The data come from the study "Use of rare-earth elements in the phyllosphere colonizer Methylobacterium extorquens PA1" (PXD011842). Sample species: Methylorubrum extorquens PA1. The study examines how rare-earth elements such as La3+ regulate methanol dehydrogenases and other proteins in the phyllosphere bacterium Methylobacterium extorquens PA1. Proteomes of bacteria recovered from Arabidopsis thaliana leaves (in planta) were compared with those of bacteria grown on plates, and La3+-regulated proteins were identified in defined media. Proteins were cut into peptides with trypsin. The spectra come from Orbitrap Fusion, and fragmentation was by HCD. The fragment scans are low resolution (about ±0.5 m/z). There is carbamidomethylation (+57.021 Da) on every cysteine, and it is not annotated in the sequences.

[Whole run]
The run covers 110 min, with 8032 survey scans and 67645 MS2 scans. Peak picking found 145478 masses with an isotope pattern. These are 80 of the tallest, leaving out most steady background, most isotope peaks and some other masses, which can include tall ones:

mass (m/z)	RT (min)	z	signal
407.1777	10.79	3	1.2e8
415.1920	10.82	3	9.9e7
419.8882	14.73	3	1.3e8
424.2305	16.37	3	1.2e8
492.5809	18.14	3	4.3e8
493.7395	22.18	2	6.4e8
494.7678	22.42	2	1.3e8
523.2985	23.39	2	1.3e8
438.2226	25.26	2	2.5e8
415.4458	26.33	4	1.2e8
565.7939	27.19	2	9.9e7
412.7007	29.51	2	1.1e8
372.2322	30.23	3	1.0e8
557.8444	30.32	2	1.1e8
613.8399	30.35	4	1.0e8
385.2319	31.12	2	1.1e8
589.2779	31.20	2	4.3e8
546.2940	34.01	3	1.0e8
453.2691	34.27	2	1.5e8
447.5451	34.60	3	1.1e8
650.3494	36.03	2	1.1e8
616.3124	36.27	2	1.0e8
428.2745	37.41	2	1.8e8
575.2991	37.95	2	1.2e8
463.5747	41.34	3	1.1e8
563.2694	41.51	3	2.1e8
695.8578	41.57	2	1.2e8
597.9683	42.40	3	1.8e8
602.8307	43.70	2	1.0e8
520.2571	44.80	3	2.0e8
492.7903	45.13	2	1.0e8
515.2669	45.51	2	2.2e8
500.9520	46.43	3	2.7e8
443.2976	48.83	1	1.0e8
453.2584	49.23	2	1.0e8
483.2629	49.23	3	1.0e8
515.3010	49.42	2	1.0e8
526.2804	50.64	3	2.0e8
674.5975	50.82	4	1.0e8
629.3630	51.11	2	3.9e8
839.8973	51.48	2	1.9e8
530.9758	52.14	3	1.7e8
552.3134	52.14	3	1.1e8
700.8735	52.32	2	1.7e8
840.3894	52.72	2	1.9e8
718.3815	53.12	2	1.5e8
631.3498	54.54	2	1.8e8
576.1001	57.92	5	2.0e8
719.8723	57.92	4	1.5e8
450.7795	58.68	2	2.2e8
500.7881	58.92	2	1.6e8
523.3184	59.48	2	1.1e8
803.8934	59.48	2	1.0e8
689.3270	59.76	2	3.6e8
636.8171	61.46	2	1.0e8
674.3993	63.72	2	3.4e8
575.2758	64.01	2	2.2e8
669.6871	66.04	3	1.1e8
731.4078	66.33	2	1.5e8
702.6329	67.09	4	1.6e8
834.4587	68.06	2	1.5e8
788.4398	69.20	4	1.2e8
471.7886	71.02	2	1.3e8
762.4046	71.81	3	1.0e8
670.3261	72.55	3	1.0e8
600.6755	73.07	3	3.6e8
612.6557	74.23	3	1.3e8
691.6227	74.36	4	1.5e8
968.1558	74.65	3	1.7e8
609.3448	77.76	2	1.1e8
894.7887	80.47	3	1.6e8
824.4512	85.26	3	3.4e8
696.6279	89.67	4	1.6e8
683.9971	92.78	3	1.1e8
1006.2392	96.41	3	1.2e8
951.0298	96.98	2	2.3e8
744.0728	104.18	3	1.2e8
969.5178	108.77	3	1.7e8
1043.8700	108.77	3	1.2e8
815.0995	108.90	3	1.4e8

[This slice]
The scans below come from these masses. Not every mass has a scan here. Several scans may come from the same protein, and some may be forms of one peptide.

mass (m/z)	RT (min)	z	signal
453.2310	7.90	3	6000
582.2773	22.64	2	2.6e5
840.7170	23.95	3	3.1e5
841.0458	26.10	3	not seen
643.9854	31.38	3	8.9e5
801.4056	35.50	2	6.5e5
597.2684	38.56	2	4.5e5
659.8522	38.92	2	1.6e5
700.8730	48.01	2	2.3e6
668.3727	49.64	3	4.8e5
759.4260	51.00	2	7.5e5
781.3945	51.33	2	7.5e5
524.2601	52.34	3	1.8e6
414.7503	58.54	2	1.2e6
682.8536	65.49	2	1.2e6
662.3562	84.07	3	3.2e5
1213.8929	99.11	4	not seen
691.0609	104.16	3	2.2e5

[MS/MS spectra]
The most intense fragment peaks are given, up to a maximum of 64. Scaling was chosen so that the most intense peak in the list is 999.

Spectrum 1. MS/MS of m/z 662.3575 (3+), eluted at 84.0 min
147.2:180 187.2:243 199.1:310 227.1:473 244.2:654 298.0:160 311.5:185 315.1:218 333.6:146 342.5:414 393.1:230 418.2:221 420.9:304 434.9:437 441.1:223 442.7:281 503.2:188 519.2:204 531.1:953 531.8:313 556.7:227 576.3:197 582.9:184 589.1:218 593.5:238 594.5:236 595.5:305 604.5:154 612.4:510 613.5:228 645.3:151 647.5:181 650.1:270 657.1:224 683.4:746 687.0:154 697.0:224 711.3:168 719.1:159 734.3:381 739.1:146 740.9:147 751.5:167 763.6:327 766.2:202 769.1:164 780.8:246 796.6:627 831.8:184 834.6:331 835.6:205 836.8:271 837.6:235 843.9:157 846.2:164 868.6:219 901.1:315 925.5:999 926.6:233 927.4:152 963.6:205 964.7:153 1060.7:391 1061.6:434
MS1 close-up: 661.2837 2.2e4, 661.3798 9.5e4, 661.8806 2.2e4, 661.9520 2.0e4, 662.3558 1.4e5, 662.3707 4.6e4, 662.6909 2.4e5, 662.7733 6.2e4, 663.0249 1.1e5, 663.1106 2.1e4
Candidate peptides:
#1 RAGVLDALEPEAVAFMAPK (99%)
Source protein: Tungsten-containing formate dehydrogenase, alpha subunit (fdh1A, A0A2N9AIY3, Methylorubrum extorquens)
Fragment annotation: [(147.2, "y1+"), (244.2, "y2+"), (342.5, "b7++"), (531.1, "y10++"), (593.5, "y5+"), (595.5, "y11++"), (647.5, "y6-NH3+"), (683.4, "b7+"), (697.0, "b14++"), (763.6, "y7+"), (796.6, "b8+"), (834.6, "y8+"), (835.6, "y8+ isotope"), (925.5, "b9+"), (926.6, "b9+ isotope"), (963.6, "y9+"), (964.7, "y9+ isotope"), (1060.7, "y10+")]

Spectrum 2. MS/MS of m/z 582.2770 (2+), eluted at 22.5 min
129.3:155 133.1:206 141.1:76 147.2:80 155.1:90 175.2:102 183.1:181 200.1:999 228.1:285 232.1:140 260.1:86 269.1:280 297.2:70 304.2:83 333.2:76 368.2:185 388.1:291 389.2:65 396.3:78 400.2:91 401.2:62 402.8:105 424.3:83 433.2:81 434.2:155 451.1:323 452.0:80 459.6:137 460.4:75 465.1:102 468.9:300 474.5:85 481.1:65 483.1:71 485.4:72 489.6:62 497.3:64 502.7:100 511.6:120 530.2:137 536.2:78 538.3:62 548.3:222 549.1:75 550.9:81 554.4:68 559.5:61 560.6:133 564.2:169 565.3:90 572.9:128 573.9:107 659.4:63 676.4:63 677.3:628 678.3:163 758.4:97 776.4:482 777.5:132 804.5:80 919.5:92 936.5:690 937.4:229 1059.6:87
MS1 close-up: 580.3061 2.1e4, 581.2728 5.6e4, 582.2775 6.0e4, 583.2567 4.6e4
Candidate peptides:
#1 NLCVENTGTR (99%)
Source protein: Uncharacterized protein (KEC54_00595, A0AAX3WHD4, Methylorubrum extorquens)
Fragment annotation: [(175.2, "y1+"), (200.1, "a2+"), (228.1, "b2+"), (333.2, "y3+"), (388.1, "b3+"), (389.2, "b3+ isotope"), (434.2, "y4+"), (468.9, "y8++"), (530.2, "y5-H2O+"), (548.3, "y5+"), (549.1, "y5+ isotope"), (659.4, "y6-H2O+"), (677.3, "y6+"), (678.3, "y6+ isotope"), (758.4, "y7-H2O+"), (776.4, "y7+"), (777.5, "y7+ isotope"), (936.5, "y8+"), (937.4, "y8+ isotope")]

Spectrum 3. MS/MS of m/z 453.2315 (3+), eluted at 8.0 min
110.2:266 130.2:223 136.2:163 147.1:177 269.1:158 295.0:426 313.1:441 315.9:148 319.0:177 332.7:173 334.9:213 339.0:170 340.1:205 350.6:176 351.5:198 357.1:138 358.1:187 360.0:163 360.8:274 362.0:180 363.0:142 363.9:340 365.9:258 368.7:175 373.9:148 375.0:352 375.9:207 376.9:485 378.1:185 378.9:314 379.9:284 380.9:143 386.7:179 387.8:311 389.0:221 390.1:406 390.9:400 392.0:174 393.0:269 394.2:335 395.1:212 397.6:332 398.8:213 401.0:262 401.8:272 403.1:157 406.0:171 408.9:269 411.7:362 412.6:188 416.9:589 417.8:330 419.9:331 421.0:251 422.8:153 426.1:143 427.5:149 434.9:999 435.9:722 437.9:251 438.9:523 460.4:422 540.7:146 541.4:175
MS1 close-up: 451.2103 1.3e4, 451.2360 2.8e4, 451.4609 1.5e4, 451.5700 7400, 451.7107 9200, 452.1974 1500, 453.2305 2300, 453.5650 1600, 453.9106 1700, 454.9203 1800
Candidate peptides:
#1 HMAVPSGHGSHLK (99%)
Source protein: Uncharacterized protein (KEC54_00595, A0AAX3WHD4, Methylorubrum extorquens)
Fragment annotation: [(147.1, "y1+"), (269.1, "b2+"), (340.1, "b3+ or y6++"), (411.7, "y8++"), (437.9, "b9++"), (460.4, "y9++"), (541.4, "y5+")]

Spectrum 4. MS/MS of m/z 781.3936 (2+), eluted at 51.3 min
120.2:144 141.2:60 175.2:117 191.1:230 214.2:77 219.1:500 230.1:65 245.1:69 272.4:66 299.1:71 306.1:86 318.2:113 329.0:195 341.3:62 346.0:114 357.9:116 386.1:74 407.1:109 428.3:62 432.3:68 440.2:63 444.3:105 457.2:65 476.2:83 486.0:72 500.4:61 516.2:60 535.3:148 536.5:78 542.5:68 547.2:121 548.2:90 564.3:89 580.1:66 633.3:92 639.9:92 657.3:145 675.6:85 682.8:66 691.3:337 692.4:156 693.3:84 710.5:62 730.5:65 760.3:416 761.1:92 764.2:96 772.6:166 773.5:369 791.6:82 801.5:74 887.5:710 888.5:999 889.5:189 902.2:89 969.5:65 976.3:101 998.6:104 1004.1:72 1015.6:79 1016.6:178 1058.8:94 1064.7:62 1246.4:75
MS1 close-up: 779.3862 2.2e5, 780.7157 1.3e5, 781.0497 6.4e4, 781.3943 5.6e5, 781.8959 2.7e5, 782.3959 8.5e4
Candidate peptides:
#1 AFVNDQPVGVQTMR (99%)
Source protein: DNA repair protein RecN (recN, A0AAX3W9F3, Methylorubrum extorquens)
Fragment annotation: [(120.2, "imm(F)"), (175.2, "y1+"), (191.1, "a2+"), (219.1, "b2+"), (306.1, "y2+"), (318.2, "b3+"), (407.1, "y3+"), (432.3, "b4+"), (444.3, "y8++"), (535.3, "y4+"), (547.2, "b5+"), (657.3, "b6-H2O+"), (691.3, "y6+"), (692.4, "y6+ isotope"), (772.6, "parent-H2O++"), (887.5, "y8+"), (998.6, "y9-NH3+"), (1015.6, "y9+")]

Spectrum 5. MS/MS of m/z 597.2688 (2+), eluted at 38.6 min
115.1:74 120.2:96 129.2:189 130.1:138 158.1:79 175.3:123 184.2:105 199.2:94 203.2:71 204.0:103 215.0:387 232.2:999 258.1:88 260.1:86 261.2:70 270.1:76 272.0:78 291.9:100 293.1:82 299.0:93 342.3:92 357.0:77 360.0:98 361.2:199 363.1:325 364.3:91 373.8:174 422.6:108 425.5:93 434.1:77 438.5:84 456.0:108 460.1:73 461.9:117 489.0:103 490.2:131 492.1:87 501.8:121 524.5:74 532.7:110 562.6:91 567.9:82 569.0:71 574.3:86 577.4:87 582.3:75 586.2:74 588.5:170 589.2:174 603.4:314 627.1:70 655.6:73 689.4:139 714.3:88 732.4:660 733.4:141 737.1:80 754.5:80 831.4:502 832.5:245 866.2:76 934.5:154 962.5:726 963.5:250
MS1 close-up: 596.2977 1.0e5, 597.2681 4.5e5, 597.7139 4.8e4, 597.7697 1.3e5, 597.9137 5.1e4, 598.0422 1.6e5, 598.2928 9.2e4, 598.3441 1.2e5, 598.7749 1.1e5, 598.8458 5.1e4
Candidate peptides:
#1 ACMVEIEGER (99%)
Source protein: Tungsten-containing formate dehydrogenase, alpha subunit (fdh1A, A0A2N9AIY3, Methylorubrum extorquens)
Fragment annotation: [(158.1, "y1-NH3+"), (175.3, "y1+"), (204.0, "a2+"), (232.2, "b2+"), (361.2, "y3+"), (363.1, "b3+"), (434.1, "a4+"), (490.2, "y4+"), (586.2, "y5-NH3+"), (588.5, "parent-H2O++"), (603.4, "y5+"), (714.3, "y6-H2O+"), (732.4, "y6+"), (733.4, "y6+ isotope"), (831.4, "y7+"), (832.5, "y7+ isotope"), (962.5, "y8+"), (963.5, "y8+ isotope")]

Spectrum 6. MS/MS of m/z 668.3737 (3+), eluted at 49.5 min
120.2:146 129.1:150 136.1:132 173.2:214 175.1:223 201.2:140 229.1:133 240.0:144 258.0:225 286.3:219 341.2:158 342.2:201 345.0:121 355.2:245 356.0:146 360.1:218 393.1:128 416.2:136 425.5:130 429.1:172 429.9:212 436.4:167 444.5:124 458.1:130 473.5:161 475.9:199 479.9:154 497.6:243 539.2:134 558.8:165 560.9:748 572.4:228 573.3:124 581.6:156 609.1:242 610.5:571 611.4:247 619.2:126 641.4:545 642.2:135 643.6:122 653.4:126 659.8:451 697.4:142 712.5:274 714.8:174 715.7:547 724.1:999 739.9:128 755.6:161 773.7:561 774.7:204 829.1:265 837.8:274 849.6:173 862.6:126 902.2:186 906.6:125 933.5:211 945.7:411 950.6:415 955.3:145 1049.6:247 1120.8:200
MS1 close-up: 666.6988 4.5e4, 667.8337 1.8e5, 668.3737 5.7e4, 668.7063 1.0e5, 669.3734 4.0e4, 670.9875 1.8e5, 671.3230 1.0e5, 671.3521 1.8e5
Candidate peptides:
#1 LSEQVQVVAVTHAPQVAAR (99%)
Source protein: DNA repair protein RecN (recN, A0AAX3W9F3, Methylorubrum extorquens)
Fragment annotation: [(173.2, "a2+"), (175.1, "y1+"), (201.2, "b2+"), (416.2, "y4+"), (425.5, "y8++"), (475.9, "y9++"), (560.9, "y11++"), (610.5, "y12++"), (641.4, "y6+"), (642.2, "y6+ isotope"), (659.8, "y13++"), (712.5, "y7+"), (724.1, "y14++"), (773.7, "y15++"), (837.8, "y16++"), (849.6, "y8+"), (902.2, "y17++"), (933.5, "y9-NH3+"), (945.7, "y18++"), (950.6, "y9+"), (1049.6, "y10+"), (1120.8, "y11+")]

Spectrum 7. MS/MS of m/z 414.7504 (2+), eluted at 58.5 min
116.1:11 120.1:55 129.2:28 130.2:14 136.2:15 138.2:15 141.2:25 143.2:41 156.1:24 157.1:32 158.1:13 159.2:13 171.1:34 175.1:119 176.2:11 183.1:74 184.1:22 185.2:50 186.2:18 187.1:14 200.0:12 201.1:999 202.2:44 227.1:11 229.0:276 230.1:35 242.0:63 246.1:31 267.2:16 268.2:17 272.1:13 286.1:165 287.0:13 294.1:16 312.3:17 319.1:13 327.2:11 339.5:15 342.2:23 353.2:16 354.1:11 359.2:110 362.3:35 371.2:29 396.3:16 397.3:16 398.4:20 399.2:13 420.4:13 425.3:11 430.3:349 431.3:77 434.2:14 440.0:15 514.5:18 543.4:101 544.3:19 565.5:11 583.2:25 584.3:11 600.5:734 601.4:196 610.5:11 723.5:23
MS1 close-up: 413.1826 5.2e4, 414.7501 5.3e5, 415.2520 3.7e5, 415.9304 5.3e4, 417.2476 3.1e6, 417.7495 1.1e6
Candidate peptides:
#1 DLGLALAR (50%)
#2 DIGLALAR (50%)
Source protein: DUF808 domain-containing protein (KEC54_09945, A0AAX3WJR8, Methylorubrum extorquens)
Fragment annotation, taking the likeliest candidate: [(157.1, "y1-H2O+"), (175.1, "y1+"), (201.1, "a2+"), (229.0, "b2+"), (246.1, "y2+"), (286.1, "b3+"), (342.2, "y3-NH3+"), (359.2, "y3+"), (371.2, "a4+"), (430.3, "y4+"), (431.3, "y4+ isotope"), (543.4, "y5+"), (544.3, "y5+ isotope"), (600.5, "y6+"), (601.4, "y6+ isotope")]

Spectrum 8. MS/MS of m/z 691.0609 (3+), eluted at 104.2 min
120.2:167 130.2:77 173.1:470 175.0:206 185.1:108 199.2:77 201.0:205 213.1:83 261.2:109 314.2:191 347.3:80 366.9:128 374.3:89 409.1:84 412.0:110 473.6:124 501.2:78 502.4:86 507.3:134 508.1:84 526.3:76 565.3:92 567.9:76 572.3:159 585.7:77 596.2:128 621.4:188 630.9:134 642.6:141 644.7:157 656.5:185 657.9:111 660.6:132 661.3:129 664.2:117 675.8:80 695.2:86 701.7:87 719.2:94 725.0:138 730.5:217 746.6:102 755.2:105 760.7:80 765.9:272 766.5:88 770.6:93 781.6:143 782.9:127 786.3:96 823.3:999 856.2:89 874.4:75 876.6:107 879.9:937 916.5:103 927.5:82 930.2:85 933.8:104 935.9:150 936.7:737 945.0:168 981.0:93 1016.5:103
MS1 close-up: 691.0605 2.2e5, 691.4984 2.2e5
Candidate peptides:
#1 SILLDAFALALGGRGDGGLVR (90%)
Source protein: DNA repair protein RecN (recN, A0AAX3W9F3, Methylorubrum extorquens)
Fragment annotation: [(120.2, "imm(F)"), (173.1, "a2+"), (175.0, "y1+"), (201.0, "b2+"), (314.2, "b3+"), (501.2, "y5+"), (656.5, "y14++"), (760.7, "b7+"), (765.9, "y16++"), (786.3, "b16++"), (823.3, "y17++"), (879.9, "y18++"), (935.9, "y19++")]

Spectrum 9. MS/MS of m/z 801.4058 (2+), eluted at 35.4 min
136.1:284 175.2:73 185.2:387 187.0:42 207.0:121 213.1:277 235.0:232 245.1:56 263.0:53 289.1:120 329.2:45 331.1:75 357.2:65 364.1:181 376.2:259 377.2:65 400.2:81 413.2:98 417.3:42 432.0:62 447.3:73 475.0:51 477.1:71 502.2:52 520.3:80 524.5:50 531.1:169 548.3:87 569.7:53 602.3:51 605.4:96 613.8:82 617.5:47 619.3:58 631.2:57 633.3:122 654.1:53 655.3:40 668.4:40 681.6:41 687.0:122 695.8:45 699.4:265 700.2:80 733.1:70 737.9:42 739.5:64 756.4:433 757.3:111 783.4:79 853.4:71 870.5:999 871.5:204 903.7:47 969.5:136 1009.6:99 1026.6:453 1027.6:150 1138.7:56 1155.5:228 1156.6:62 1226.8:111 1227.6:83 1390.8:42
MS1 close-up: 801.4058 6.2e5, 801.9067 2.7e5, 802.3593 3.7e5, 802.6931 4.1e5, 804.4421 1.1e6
Candidate peptides:
#1 IVYAEGVNGPANQNR (99%)
Source protein: Tungsten-containing formate dehydrogenase, alpha subunit (fdh1A, A0A2N9AIY3, Methylorubrum extorquens)
Fragment annotation: [(136.1, "imm(Y)"), (175.2, "y1+"), (185.2, "a2+"), (213.1, "b2+"), (289.1, "y2+"), (376.2, "b3+"), (377.2, "b3+ isotope"), (400.2, "y3-NH3+"), (417.3, "y3+"), (447.3, "b4+"), (531.1, "y4+"), (548.3, "a5+"), (602.3, "y5+"), (605.4, "a6+"), (613.8, "y12++"), (633.3, "b6+"), (699.4, "y6+"), (700.2, "y6+ isotope"), (756.4, "y7+"), (757.3, "y7+ isotope"), (853.4, "y8-NH3+"), (870.5, "y8+"), (871.5, "y8+ isotope"), (969.5, "y9+"), (1026.6, "y10+"), (1027.6, "y10+ isotope"), (1155.5, "y11+"), (1156.6, "y11+ isotope"), (1226.8, "y12+"), (1227.6, "y12+ isotope")]

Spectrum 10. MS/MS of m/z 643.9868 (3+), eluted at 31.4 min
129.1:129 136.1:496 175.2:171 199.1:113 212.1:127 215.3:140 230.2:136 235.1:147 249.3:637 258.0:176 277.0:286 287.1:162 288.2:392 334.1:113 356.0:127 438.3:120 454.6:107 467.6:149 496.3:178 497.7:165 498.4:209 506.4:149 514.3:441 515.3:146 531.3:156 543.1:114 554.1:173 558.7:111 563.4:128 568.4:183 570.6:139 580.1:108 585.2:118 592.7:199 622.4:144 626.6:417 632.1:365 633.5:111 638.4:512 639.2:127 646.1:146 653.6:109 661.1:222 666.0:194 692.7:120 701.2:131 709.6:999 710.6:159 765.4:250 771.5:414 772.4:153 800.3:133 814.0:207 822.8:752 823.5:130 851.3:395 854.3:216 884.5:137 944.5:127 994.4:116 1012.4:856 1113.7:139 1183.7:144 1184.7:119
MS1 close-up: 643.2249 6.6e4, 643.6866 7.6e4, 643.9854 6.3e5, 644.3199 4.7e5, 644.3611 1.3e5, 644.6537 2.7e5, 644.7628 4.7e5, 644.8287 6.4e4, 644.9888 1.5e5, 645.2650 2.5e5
Candidate peptides:
#1 [+27.9949]-SNGPEPHGNKIEQPEIR (90%)
Source protein: Tungsten-containing formate dehydrogenase, alpha subunit (fdh1A, A0A2N9AIY3, Methylorubrum extorquens)
Fragment annotation: [(175.2, "y1+"), (212.1, "b2-H2O+"), (230.2, "b2+"), (287.1, "b3+"), (288.2, "y2+"), (496.3, "y4-H2O+"), (514.3, "y4+"), (515.3, "y4+ isotope"), (592.7, "y10++"), (661.1, "y11++"), (709.6, "y12++"), (771.5, "y6+"), (772.4, "y6+ isotope"), (822.8, "y14++"), (851.3, "y15++"), (884.5, "y7+"), (1183.7, "y10+"), (1184.7, "y10+ isotope")]

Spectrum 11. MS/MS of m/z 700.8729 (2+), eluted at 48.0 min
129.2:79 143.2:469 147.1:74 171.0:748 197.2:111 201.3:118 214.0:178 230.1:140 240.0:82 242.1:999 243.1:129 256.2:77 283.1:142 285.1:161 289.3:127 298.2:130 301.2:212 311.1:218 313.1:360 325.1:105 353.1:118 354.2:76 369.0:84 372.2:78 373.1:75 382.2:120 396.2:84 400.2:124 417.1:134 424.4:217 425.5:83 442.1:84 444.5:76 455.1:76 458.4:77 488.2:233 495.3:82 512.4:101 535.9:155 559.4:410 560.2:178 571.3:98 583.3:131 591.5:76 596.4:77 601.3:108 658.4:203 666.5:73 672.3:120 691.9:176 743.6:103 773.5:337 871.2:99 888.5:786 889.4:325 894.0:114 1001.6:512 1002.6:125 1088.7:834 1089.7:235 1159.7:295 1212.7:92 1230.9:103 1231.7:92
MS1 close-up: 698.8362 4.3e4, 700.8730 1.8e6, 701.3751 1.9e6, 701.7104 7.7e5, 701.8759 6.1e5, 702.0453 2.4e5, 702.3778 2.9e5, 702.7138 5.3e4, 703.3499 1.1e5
Candidate peptides:
#1 VAAASLDDVAAQAAK (99%)
Source protein: DUF808 domain-containing protein (KEC54_09945, A0AAX3WJR8, Methylorubrum extorquens)
Fragment annotation: [(129.2, "y1-H2O+"), (143.2, "a2+"), (147.1, "y1+"), (171.0, "b2+"), (214.0, "a3+"), (242.1, "b3+"), (285.1, "a4+"), (289.3, "y3+"), (313.1, "b4+"), (372.2, "a5+"), (382.2, "b5-H2O+"), (400.2, "b5+"), (417.1, "y4+"), (488.2, "y5+"), (495.3, "b6-H2O+"), (559.4, "y6+"), (560.2, "y6+ isotope"), (658.4, "y7+"), (691.9, "parent-H2O++"), (773.5, "y8+"), (888.5, "y9+"), (889.4, "y9+ isotope"), (1001.6, "y10+"), (1002.6, "y10+ isotope"), (1088.7, "y11+"), (1089.7, "y11+ isotope"), (1159.7, "y12+"), (1212.7, "y13-H2O+"), (1230.9, "y13+"), (1231.7, "y13+ isotope")]

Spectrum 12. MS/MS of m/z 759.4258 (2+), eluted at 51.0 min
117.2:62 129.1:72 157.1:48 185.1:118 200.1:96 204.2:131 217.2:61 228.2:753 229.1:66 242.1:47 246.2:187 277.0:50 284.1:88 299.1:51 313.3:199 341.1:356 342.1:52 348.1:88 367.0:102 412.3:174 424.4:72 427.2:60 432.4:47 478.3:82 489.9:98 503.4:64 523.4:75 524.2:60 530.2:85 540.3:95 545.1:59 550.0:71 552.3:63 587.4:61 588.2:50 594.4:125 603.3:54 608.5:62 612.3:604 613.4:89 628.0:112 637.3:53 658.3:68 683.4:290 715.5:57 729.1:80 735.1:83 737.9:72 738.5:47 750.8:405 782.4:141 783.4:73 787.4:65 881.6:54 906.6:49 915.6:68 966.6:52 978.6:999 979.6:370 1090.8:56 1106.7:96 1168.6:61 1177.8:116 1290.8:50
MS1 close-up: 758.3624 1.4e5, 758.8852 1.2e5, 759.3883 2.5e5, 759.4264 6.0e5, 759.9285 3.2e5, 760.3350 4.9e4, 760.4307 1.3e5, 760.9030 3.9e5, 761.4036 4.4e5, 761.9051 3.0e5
Candidate peptides:
#1 VQIAQPVVAPPGDAR (99%)
Source protein: Tungsten-containing formate dehydrogenase, alpha subunit (fdh1A, A0A2N9AIY3, Methylorubrum extorquens)
Fragment annotation: [(157.1, "y1-H2O+"), (200.1, "a2+"), (228.2, "b2+"), (246.2, "y2+"), (313.3, "a3+"), (341.1, "b3+"), (412.3, "b4+"), (489.9, "y10++"), (523.4, "b5-NH3+"), (540.3, "b5+"), (612.3, "y6+"), (613.4, "y6+ isotope"), (683.4, "y7+"), (750.8, "parent-H2O++"), (782.4, "y8+"), (783.4, "y8+ isotope"), (881.6, "y9+"), (906.6, "b9+"), (978.6, "y10+"), (979.6, "y10+ isotope"), (1106.7, "y11+"), (1177.8, "y12+"), (1290.8, "y13+")]

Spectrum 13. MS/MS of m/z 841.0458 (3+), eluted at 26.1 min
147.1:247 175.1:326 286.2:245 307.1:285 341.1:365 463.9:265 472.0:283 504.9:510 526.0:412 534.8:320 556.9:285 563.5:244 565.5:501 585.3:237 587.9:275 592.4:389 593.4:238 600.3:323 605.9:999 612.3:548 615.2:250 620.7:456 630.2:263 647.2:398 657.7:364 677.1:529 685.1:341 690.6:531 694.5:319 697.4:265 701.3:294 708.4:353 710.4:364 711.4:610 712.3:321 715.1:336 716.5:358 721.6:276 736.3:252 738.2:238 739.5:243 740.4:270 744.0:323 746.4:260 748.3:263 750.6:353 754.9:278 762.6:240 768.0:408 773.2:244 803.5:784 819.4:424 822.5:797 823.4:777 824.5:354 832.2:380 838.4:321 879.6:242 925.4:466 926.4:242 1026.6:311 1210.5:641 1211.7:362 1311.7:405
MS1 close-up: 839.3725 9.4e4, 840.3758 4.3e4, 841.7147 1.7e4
Candidate peptides:
#1 ADERQDAGGPAN[+0.9840]GAPSTSGGAYSQGAK (90%)
Source protein: Tungsten-containing formate dehydrogenase, alpha subunit (fdh1A, A0A2N9AIY3, Methylorubrum extorquens)
Fragment annotation: [(147.1, "y1+"), (534.8, "b11++"), (592.4, "b12++"), (600.3, "b5+"), (605.9, "y13++"), (620.7, "b13++"), (697.4, "b6-H2O+"), (715.1, "b6+"), (736.3, "y24+++"), (739.5, "b16-H2O++"), (748.3, "b16++"), (762.6, "y17++"), (838.4, "y9+"), (925.4, "y10+"), (926.4, "y10+ isotope"), (1026.6, "y11+"), (1210.5, "y13+"), (1211.7, "y13+ isotope"), (1311.7, "b14+")]

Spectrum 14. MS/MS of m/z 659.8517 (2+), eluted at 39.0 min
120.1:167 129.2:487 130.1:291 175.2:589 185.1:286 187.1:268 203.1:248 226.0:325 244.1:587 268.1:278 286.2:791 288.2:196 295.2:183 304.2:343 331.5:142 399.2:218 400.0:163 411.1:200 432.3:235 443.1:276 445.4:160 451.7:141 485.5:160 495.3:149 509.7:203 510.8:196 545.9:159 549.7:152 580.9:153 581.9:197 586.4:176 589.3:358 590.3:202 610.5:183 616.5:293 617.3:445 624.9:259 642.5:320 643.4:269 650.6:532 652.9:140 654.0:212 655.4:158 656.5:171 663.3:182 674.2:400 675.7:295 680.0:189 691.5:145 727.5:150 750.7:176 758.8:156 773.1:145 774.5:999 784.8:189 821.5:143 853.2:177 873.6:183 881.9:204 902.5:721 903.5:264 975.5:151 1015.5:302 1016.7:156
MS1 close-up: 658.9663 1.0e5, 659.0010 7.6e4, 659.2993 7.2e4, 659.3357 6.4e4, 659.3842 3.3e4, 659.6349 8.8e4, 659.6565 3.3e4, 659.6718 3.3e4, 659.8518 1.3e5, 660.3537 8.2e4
Candidate peptides:
#1 TTTIQNATAEIR (99%)
Source protein: DUF3971 domain-containing protein (KEC54_16615, A0AAX3W9J1, Methylorubrum extorquens)
Fragment annotation: [(175.2, "y1+ or a2+"), (185.1, "b2-H2O+"), (203.1, "b2+"), (286.2, "b3-H2O+"), (288.2, "y2+"), (304.2, "b3+"), (589.3, "y5+"), (650.6, "parent-H2O++"), (774.5, "y7+"), (902.5, "y8+"), (903.5, "y8+ isotope"), (1015.5, "y9+"), (1016.7, "y9+ isotope")]

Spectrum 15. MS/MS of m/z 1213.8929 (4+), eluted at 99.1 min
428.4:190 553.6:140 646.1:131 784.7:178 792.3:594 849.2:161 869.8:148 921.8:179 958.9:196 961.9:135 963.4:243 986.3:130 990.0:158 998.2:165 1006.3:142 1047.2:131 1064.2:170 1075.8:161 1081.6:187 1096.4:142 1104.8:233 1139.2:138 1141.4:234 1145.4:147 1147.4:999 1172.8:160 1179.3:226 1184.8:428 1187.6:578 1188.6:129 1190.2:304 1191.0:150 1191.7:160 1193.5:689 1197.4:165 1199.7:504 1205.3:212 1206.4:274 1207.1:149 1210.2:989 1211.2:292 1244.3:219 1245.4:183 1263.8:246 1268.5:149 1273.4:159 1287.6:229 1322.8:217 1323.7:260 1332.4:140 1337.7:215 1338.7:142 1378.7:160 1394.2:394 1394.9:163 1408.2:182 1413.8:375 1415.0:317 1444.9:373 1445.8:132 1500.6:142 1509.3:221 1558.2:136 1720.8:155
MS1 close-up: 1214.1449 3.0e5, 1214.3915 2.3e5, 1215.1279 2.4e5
Candidate peptides: none found

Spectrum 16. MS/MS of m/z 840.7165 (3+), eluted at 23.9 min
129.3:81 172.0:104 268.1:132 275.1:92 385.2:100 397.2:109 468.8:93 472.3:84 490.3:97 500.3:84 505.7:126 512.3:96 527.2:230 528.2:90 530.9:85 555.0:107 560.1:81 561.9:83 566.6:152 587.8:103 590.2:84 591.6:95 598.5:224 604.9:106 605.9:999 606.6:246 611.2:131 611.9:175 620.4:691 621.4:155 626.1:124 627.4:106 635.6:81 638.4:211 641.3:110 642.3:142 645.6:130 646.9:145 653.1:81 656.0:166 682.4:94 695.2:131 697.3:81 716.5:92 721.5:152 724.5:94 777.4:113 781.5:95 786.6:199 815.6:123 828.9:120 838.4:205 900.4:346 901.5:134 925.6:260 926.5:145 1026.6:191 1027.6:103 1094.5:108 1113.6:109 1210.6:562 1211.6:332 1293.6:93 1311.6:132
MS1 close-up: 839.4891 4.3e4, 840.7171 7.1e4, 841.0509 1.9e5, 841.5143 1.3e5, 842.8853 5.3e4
Compared with scan 13, the neutral mass is about 0.99 Da lighter. Shared peaks include scan 13's b13++, y9+, y11+, y13+ and y13++.
Candidate peptides:
#1 ADERQDAGGPANGAPSTSGGAYSQGAK (99%)
Source protein: Tungsten-containing formate dehydrogenase, alpha subunit (fdh1A, A0A2N9AIY3, Methylorubrum extorquens)
Fragment annotation: [(275.1, "y3+"), (472.3, "b4+"), (490.3, "y5+"), (605.9, "y13++"), (620.4, "b13++"), (646.9, "b14-H2O++"), (656.0, "b14++"), (697.3, "b6-H2O+"), (724.5, "y7+"), (781.5, "y8+"), (838.4, "y9+"), (900.4, "b9+"), (901.5, "b9+ isotope"), (925.6, "y10+ or b21-H2O++"), (1026.6, "y11+"), (1027.6, "y11+ isotope"), (1113.6, "y12+"), (1210.6, "y13+"), (1211.6, "y13+ isotope")]

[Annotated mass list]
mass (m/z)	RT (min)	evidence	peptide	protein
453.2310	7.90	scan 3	HMAVPSGHGSHLK	Uncharacterized protein (A0AAX3WHD4)
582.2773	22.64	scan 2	NLCVENTGTR	Uncharacterized protein (A0AAX3WHD4)
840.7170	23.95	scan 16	ADERQDAGGPANGAPSTSGGAYSQGAK	fdh1A
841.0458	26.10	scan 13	ADERQDAGGPAN[+0.9840]GAPSTSGGAYSQGAK	fdh1A
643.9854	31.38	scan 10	[+27.9949]-SNGPEPHGNKIEQPEIR	fdh1A
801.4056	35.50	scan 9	IVYAEGVNGPANQNR	fdh1A
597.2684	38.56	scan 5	ACMVEIEGER	fdh1A
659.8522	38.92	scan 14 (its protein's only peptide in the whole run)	TTTIQNATAEIR	DUF3971 domain-containing protein (A0AAX3W9J1) (rests on one peptide)
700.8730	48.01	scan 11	VAAASLDDVAAQAAK	DUF808 domain-containing protein (A0AAX3WJR8)
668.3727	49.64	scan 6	LSEQVQVVAVTHAPQVAAR	recN
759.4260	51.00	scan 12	VQIAQPVVAPPGDAR	fdh1A
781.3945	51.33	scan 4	AFVNDQPVGVQTMR	recN
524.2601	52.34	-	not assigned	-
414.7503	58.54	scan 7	DLGLALAR (I or L uncertain)	DUF808 domain-containing protein (A0AAX3WJR8)
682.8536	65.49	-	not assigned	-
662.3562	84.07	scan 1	RAGVLDALEPEAVAFMAPK	fdh1A
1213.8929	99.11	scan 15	not assigned	-
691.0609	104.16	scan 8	SILLDAFALALGGRGDGGLVR	recN

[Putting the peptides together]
- Scans 1, 5, 9, 10, 12, 13 and 16: 6 peptides of Tungsten-containing formate dehydrogenase, alpha subunit (fdh1A, A0A2N9AIY3, Methylorubrum extorquens). These scans cover residues 2-45, 117-126, 313-327, 758-772 and 888-906 of its 989 residues.
- Scans 2 and 3: 2 peptides of Uncharacterized protein (KEC54_00595, A0AAX3WHD4, Methylorubrum extorquens). These scans cover residues 237-246 and 321-333 of its 563 residues.
- Scans 4, 6 and 8: 3 peptides of DNA repair protein RecN (recN, A0AAX3W9F3, Methylorubrum extorquens). These scans cover residues 36-56, 105-118 and 479-497 of its 566 residues.
- Scans 7 and 11: 2 peptides of DUF808 domain-containing protein (KEC54_09945, A0AAX3WJR8, Methylorubrum extorquens). These scans cover residues 18-32 and 203-210 of its 330 residues.